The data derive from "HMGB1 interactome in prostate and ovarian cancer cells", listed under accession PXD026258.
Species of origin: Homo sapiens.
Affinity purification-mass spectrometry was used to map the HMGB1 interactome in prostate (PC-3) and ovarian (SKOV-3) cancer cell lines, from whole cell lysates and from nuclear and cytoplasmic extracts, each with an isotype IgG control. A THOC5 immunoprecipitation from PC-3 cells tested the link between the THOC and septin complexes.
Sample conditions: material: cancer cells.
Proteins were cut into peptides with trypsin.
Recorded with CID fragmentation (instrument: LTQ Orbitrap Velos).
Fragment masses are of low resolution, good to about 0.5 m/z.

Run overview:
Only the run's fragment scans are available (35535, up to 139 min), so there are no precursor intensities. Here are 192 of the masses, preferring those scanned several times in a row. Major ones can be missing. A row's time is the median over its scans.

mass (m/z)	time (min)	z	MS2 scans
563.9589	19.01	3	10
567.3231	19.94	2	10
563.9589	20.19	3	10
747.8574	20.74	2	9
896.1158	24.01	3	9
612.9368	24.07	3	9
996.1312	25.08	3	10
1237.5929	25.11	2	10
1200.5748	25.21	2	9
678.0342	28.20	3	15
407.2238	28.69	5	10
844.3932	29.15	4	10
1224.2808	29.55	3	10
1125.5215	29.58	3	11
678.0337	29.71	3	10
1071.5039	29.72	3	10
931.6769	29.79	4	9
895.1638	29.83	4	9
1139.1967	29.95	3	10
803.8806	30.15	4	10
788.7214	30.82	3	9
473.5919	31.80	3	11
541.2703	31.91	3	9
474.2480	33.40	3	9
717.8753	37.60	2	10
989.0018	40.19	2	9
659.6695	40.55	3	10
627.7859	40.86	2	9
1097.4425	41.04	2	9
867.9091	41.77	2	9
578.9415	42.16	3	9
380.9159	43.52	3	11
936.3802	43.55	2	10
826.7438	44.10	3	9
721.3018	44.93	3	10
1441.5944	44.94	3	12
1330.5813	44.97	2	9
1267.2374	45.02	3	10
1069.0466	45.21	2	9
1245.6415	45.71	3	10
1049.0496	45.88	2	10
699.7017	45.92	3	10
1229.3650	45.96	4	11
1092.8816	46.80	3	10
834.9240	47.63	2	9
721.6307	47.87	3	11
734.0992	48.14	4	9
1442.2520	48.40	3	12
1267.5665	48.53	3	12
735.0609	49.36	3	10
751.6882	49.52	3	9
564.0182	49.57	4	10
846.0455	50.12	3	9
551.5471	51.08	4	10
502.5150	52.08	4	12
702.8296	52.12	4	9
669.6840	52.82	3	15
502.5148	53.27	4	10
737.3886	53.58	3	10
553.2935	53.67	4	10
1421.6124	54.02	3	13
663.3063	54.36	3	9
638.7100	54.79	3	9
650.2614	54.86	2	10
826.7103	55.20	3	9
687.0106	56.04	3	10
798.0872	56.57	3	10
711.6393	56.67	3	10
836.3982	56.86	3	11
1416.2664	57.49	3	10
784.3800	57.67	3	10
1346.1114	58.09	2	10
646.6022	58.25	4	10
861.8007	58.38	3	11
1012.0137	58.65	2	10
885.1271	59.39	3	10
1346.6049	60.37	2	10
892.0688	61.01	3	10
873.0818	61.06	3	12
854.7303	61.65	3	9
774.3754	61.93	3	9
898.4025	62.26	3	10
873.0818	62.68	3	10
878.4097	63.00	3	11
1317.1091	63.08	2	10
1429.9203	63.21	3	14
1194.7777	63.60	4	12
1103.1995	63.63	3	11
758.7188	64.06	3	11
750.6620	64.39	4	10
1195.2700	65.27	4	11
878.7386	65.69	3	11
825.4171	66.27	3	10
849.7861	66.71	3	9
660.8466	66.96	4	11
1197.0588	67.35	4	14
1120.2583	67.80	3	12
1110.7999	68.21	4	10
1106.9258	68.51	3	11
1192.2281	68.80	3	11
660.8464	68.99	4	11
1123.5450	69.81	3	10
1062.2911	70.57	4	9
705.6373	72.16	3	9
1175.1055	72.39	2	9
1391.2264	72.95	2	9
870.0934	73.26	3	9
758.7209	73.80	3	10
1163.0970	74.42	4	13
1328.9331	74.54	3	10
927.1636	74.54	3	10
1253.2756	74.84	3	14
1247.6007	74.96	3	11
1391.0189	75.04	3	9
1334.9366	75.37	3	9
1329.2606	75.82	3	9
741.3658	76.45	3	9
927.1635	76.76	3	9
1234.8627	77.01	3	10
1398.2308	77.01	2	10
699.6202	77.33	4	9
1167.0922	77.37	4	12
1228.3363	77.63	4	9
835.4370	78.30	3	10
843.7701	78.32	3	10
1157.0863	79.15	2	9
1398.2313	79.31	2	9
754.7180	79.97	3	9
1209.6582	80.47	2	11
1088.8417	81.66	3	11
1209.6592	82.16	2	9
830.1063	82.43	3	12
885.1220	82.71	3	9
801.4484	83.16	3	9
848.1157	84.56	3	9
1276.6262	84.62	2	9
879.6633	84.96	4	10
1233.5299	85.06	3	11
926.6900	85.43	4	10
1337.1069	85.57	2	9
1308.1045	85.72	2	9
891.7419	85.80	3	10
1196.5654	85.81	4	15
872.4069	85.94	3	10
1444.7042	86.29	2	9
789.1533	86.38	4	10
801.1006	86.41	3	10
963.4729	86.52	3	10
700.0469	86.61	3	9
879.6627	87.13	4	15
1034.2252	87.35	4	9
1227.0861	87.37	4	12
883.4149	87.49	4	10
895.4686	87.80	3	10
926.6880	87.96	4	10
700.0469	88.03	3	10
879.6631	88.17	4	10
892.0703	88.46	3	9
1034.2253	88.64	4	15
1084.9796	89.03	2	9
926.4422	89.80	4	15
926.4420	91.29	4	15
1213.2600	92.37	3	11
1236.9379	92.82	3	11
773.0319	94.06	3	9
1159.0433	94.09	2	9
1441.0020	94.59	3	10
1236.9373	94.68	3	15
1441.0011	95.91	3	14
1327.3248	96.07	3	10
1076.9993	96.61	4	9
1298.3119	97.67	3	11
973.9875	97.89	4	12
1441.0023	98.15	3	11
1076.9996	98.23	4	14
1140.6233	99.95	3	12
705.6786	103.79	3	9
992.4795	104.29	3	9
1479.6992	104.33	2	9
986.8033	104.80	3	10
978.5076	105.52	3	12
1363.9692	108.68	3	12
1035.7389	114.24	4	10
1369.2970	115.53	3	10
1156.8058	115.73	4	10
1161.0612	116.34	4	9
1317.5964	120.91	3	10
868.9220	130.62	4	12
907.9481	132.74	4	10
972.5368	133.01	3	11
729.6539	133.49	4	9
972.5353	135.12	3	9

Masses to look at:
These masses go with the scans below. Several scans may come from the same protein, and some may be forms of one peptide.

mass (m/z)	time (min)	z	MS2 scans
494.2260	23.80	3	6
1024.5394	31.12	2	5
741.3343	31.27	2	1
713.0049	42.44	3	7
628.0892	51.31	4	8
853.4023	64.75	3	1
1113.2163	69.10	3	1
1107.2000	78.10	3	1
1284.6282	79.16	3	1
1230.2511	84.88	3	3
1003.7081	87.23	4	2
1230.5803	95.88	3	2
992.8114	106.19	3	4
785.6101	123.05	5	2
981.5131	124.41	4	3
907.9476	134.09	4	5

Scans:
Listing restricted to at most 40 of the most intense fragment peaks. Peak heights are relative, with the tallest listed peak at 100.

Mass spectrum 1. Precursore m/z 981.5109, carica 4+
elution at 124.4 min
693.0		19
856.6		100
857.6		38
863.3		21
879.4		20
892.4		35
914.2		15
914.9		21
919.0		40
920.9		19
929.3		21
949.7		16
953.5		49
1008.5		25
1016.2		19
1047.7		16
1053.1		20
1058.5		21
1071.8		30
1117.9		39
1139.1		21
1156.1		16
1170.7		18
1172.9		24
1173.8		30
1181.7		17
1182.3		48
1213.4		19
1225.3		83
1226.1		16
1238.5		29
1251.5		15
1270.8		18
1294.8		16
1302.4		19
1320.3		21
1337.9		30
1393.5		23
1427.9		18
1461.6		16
Interpretation: LHEEEIQELQAQIQEQHVQIDVDVSKPDLTAALR
Certainty: 99%
Other possibilities: none found
Assignments: y(13)++ 693.0; y(8) 856.6; y(8) 13C 857.6; b(7) 879.4; y(24)+++ 892.4; y(17)++ 920.9; b(8) 1008.5; y(19)++ 1053.1; y(28)+++ 1058.5; y(10) 1071.8; y(20)++ 1117.9; y(30)+++ 1139.1; b(19)++ 1156.1; y(11) 1170.7; y(21)-H2O++ 1172.9; y(21)++ 1181.7; y(32)+++ 1225.3; y(22)++ 1238.5; y(23)++ 1302.4; y(24)++ 1337.9

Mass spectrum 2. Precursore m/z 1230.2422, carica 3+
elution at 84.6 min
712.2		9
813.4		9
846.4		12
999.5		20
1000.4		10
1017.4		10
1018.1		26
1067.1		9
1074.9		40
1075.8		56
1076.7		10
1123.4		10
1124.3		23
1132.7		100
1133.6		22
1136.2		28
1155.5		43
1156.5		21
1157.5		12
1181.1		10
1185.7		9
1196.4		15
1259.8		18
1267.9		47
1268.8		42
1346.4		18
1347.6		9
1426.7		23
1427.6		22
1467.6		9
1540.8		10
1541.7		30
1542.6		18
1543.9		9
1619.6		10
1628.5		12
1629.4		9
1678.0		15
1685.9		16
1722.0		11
Interpretation: GYQGPPGPPGPPGIPGNHGNNGNNGATGHEGAKGEKGDK
Certainty: 60%
Other possibilities: none found
Assignments: y(22)++ 1074.9; b(36)+++ or b(24)++ 1124.3; y(11) 1155.5; y(11) 13C 1156.5; b(28)++ 1267.9; b(16) 1426.7; b(16) 13C 1427.6; b(17) 1540.8; b(36)++ 1685.9

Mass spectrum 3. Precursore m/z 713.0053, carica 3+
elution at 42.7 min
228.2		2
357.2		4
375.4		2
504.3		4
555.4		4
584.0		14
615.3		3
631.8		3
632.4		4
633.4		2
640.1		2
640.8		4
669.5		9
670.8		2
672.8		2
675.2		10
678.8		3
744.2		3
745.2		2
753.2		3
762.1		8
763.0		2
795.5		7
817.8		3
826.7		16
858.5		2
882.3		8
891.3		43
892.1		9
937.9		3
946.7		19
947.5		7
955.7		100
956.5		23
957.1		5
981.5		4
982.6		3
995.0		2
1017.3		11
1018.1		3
Interpretation: NLEEEENLGKGEYQESLR
Certainty: 99%
Other possibilities: none found
Assignments: b(2) 228.2; b(3) 357.2; y(3) 375.4; y(4) 504.3; y(9)++ 555.4; y(10)++ 584.0; y(5) 632.4; y(17)+++ 675.2; y(13)++ 762.1; y(6) 795.5; y(14)++ 826.7; b(7) 858.5; y(15)++ 891.3; y(16)-H2O++ 946.7; y(16)++ 955.7; y(8) 981.5; y(8) 13C 982.6

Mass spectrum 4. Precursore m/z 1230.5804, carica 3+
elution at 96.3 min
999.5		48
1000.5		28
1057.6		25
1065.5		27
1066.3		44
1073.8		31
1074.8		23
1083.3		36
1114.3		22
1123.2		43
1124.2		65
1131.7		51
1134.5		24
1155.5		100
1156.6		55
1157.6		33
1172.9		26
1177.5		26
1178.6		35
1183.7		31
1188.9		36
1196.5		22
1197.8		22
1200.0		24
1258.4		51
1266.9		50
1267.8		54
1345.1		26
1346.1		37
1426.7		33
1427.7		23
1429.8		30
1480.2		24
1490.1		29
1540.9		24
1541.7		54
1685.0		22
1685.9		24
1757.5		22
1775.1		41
Interpretation: no reliable match

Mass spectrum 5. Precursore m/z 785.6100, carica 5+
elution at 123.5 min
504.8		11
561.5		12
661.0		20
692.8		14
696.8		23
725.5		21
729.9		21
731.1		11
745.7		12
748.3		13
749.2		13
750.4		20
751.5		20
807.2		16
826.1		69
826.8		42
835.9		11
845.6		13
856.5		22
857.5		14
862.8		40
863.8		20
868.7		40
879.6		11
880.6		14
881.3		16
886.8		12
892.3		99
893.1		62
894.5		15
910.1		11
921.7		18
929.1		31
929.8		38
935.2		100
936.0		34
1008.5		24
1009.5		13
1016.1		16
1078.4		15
Interpretation: LHEEEIQELQAQIQEQHVQIDVDVSKPDLTAALR selected as M+1
Certainty: 85%
Other possibilities: none found
Assignments: b(8)++ 504.8; b(9)++ 561.5; b(11)++ 661.0; y(20)+++ 745.7; y(14)++ 750.4; b(6) 751.5; y(15)++ 807.2; y(22)+++ 826.1; b(14)++ 845.6; y(8) 856.5; y(8) 13C 857.5; y(23)+++ 868.7; b(7) 879.6; y(24)+++ 892.3; b(15)++ 910.1; y(25)+++ 935.2; b(8) 1008.5; b(8) 13C 1009.5

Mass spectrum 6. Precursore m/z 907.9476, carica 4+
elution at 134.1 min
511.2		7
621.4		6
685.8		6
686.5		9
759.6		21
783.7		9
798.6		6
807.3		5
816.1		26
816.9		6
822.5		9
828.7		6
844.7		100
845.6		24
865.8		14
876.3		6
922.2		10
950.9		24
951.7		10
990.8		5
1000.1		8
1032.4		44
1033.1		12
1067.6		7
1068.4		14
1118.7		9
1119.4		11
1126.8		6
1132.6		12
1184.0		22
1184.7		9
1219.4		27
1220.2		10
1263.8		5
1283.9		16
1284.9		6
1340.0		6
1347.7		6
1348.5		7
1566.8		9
Interpretation: FQSSAVMALQEACEAYLVGLFEDTNLCAIHAKR
Certainty: 90%
Other possibilities: none found
Assignments: y(4) 511.2; y(11)++ 621.4; y(12)++ 685.8; y(13)++ 759.6; y(7) 798.6; y(14)++ 816.1; b(8) 822.5; y(15)++ 844.7; b(16)++ 865.8; b(17)++ 922.2; y(17)++ 950.9; b(19)-H2O++ 990.8; b(19)++ 1000.1; y(18)++ 1032.4; y(19)++ 1067.6; y(31)+++ 1118.7; y(10) 1126.8; y(20)++ 1132.6; y(21)++ 1184.0; y(22)++ 1219.4; b(12) 1263.8; y(23)++ 1283.9; y(24)++ 1347.7; b(13)-H2O 1348.5; b(15) 1566.8

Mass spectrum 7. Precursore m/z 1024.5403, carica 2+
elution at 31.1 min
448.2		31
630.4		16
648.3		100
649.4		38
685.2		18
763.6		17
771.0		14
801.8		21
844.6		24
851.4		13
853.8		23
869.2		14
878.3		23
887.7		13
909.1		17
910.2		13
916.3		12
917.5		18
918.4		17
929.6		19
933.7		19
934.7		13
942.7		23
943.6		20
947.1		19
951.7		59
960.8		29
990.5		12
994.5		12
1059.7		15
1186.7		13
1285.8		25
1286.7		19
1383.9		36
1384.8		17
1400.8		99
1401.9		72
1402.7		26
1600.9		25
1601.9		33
Interpretation: FDTLVGERGAQLSGGQKQR selected as M+1
Certainty: 60%
Other possibilities: RGPLWNHEDVSAKNPSIK (15%)
More than one peptide fits the precursor and some of the fragments.
Assignments (best match): y(12) 1285.8; y(12) 13C 1286.7

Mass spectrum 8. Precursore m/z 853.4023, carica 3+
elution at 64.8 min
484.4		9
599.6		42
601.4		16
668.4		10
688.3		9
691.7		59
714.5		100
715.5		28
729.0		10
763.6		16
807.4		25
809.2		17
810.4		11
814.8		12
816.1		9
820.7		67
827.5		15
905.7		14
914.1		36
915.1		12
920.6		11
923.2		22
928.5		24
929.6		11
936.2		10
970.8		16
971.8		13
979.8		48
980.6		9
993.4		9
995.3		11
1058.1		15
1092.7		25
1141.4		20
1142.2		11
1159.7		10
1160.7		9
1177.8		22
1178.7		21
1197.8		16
Interpretation: AVSEDVSNGSSGSPSPGDTLPWNLGK
Certainty: 90%
Other possibilities: none found
Assignments: b(5)-H2O 484.4; y(11)++ 599.6; b(6) 601.4; b(7) 688.3; y(13)++ 691.7; y(6) 714.5; y(6) 13C 715.5; y(15)++ 763.6; b(18)++ 816.1; y(7) 827.5; b(20)-H2O++ 914.1; b(20)++ 923.2; y(8) or b(10)-H2O 928.5; y(19)++ 936.2; y(20)++ 979.8; y(11) 1197.8

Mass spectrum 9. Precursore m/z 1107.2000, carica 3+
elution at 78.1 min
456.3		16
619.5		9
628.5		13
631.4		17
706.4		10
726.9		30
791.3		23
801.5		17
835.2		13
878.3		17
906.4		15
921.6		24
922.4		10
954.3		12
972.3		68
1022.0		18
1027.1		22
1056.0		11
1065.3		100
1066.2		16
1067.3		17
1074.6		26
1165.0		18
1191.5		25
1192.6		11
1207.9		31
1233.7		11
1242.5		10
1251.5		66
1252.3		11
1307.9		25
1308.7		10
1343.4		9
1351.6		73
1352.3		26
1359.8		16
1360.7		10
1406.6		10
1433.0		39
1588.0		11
Interpretation: [-17.0265]-QSSGLYSLSSVVSVTSSSQPVTCNVAHPATNTK
Certainty: 90%
Other possibilities: none found
Assignments: b(5) 456.3; b(6) 619.5; y(6) 631.4; b(7) 706.4; y(14)++ 726.9; a(8) or y(15)++ 791.3; b(8)-H2O 801.5; y(17)++ or a(9) 878.3; b(9) 906.4; y(18)++ 921.6; y(19)++ 972.3; y(21)++ 1065.3; b(12) or b(24)++ 1191.5; y(24)++ 1207.9; y(25)++ 1251.5; y(26)++ 1307.9; y(27)++ 1351.6; b(14)-H2O 1359.8; b(14)-H2O 13C 1360.7; y(28)++ 1433.0

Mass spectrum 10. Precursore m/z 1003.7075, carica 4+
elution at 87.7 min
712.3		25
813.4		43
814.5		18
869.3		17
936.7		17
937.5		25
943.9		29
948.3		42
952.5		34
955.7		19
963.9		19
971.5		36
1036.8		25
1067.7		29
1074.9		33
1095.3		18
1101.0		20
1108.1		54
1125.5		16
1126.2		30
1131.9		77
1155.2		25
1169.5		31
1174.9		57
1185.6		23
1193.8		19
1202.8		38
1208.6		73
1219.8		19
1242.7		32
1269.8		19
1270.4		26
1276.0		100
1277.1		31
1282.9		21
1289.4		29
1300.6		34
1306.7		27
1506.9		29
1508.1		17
Interpretation: GETTTEAVDAATAEKVFKQYANDNGVDGEWTYDDATK selected as M+1
Certainty: 65%
Other possibilities: GETTTEAVDAATAEKVFKQYANDN(deam)GVDGEWTYDDATK (20%)
Assignments (best match): y(6) 712.3; y(7) 813.4; y(7) 13C 814.5; y(25)+++ 955.7; y(28)+++ 1036.8; y(29)+++ 1074.9; y(30)+++ 1108.1; y(31)+++ 1131.9; y(32)+++ 1174.9; y(10) 1185.6; y(33)+++ 1208.6; y(35)+++ 1276.0; y(11) 1300.6; b(25)++ 1306.7; b(29)++ 1506.9

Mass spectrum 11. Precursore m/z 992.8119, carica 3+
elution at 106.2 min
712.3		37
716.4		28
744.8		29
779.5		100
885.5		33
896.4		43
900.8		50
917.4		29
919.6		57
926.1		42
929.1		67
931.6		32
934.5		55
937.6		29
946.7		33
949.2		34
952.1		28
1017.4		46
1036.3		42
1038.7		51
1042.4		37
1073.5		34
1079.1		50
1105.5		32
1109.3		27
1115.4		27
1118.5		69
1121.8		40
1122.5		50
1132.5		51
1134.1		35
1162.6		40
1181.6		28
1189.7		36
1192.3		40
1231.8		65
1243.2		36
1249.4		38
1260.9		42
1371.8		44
Interpretation: unassigned

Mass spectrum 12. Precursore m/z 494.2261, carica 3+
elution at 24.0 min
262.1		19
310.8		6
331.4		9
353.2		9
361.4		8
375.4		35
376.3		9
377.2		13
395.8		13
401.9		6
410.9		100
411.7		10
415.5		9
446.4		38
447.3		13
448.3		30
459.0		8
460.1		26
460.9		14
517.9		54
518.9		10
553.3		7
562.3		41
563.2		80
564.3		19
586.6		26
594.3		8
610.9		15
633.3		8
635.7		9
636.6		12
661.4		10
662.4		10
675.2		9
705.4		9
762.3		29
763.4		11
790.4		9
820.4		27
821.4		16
Interpretation: NGRCMVADEMGLGK
Certainty: 60%
Other possibilities: none found
Assignments: b(6)++ 331.4; y(7)++ 375.4; y(8)-H2O++ 401.9; y(8)++ 410.9; b(5) 562.3; a(6) 633.3; b(6) 661.4; y(8) 820.4; y(8) 13C 821.4

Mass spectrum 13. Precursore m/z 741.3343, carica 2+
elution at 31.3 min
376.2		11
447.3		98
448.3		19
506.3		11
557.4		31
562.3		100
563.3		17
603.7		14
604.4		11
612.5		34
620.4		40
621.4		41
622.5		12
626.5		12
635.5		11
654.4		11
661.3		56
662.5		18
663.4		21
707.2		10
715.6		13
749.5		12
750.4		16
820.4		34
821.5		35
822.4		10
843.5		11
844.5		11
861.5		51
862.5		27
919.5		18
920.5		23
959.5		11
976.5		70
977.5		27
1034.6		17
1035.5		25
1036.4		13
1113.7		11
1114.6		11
Interpretation: NGRCMVADEMGLGK selected as M+1
Certainty: 30%
Other possibilities: N[+0.9840]GRCMVADEMGLGK (20%)
Deamidation and a 13C precursor both add about 1 Da.
Assignments (best match): b(5) 562.3; b(5) 13C 563.3; b(6) 661.3; b(6) 13C 662.5; y(7) 749.5; y(8) 820.4; y(9) 919.5; b(9) 976.5; b(9) 13C 977.5

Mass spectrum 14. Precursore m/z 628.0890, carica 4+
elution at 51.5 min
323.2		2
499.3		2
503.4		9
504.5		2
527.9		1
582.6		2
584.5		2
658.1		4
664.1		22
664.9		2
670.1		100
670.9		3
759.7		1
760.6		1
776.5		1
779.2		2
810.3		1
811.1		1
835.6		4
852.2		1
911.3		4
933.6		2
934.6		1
Interpretation: GDKADKASASAPAPASATEILLTPAR
Certainty: 60%
Other possibilities: none found
Assignments: b(15)++ 670.1; b(20)-H2O++ 911.3

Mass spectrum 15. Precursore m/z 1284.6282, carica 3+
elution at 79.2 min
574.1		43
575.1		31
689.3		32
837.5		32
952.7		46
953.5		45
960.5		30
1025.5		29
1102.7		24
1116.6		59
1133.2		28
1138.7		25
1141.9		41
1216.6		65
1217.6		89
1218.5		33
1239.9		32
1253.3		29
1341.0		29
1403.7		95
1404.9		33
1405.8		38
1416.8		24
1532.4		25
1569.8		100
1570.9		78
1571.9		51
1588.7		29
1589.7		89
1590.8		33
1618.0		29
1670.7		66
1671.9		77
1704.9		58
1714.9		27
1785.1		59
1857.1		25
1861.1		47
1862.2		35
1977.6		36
Interpretation: SAGQENLETLKSPETQAPLWTPEEIN(deam)QGAMNPLEK
Certainty: 15%
Other possibilities: SAGQENLETLKSPETQAPLWTPEEINQGAMN(deam)PLEK (10%); SAGQENLETLKSPETQAPLWTPEEINQGAMNPLEK selected as M+1 (10%); SAGQENLETLKSPETQAPLWTPEEINQ(deam)GAMNPLEK (5%)
Assignments (best match): b(10)-H2O or y(18)-H2O++ 1025.5; y(10) 1102.7; b(21)++ 1141.9; y(24)++ 1341.0; b(30)-H2O++ 1618.0; y(15) 1671.9; b(17) 1785.1

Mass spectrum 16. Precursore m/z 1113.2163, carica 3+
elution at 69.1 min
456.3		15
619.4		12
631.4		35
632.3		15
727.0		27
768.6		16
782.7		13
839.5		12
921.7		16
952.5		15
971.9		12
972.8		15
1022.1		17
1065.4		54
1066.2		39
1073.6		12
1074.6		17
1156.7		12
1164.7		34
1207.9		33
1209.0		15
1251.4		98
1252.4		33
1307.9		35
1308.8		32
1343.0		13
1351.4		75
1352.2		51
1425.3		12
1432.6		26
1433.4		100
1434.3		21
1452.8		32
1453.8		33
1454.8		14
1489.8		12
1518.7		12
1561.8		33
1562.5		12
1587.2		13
Interpretation: QSSGLYSLSSVVSVTSSSQPVTCN[+0.9840]VAHPATNTK
Certainty: 40%
Other possibilities: QSSGLYSLSSVVSVTSSSQ[+0.9840]PVTCNVAHPATNTK (35%)
Positional isomers that this scan does not fully resolve.
Assignments (best match): b(5)-NH3 456.3; b(6)-NH3 619.4; y(6) 631.4; y(6) 13C 632.3; y(7) 768.6; y(8) 839.5; y(19)++ 972.8; y(20)++ 1022.1; y(21)++ 1065.4; y(11) 1156.7; y(23)++ 1164.7; y(24)++ 1207.9; y(25)++ 1251.4; y(26)++ 1307.9; y(27)-H2O++ 1343.0; y(27)++ 1351.4; y(28)++ 1433.4; y(14) 1453.8; y(14) 13C 1454.8; y(29)++ 1489.8; y(30)++ 1518.7; y(31)++ 1561.8; b(32)-H2O++ 1587.2

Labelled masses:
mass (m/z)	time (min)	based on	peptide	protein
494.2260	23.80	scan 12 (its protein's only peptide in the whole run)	NGRCMVADEMGLGK (uncertain)	ZRANB3, if the peptide is right (rests on one peptide)
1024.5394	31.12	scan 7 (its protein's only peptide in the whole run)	FDTLVGERGAQLSGGQKQR selected as M+1 (uncertain)	ABCB1 (or a close relative), if the peptide is right (rests on one peptide)
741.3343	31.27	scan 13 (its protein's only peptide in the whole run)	NGRCMVADEMGLGK selected as M+1 (only a guess)	ZRANB3, if the peptide is right (rests on one peptide)
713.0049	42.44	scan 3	NLEEEENLGKGEYQESLR	NES
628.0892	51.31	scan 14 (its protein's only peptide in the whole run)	GDKADKASASAPAPASATEILLTPAR (uncertain)	ITM2C, if the peptide is right (rests on one peptide)
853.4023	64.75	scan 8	AVSEDVSNGSSGSPSPGDTLPWNLGK	PLEC (or a close relative)
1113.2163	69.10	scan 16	QSSGLYSLSSVVSVTSSSQPVTCN[+0.9840]VAHPATNTK (only a guess)	-
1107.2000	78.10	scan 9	[-17.0265]-QSSGLYSLSSVVSVTSSSQPVTCNVAHPATNTK	-
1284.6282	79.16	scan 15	SAGQENLETLKSPETQAPLWTPEEIN(deam)QGAMNPLEK (only a guess)	NES, if the peptide is right
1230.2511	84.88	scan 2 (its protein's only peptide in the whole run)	GYQGPPGPPGPPGIPGNHGNNGNNGATGHEGAKGEKGDK (uncertain)	C1QTNF3, if the peptide is right (rests on one peptide)
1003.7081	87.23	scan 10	GETTTEAVDAATAEKVFKQYANDNGVDGEWTYDDATK selected as M+1 (modification uncertain)	spg of Streptococcus sp., a contaminant
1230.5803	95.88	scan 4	unlabelled	-
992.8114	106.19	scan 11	unlabelled	-
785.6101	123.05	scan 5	LHEEEIQELQAQIQEQHVQIDVDVSKPDLTAALR selected as M+1	VIM
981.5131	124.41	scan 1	LHEEEIQELQAQIQEQHVQIDVDVSKPDLTAALR	VIM
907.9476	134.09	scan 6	FQSSAVMALQEACEAYLVGLFEDTNLCAIHAKR	H3C1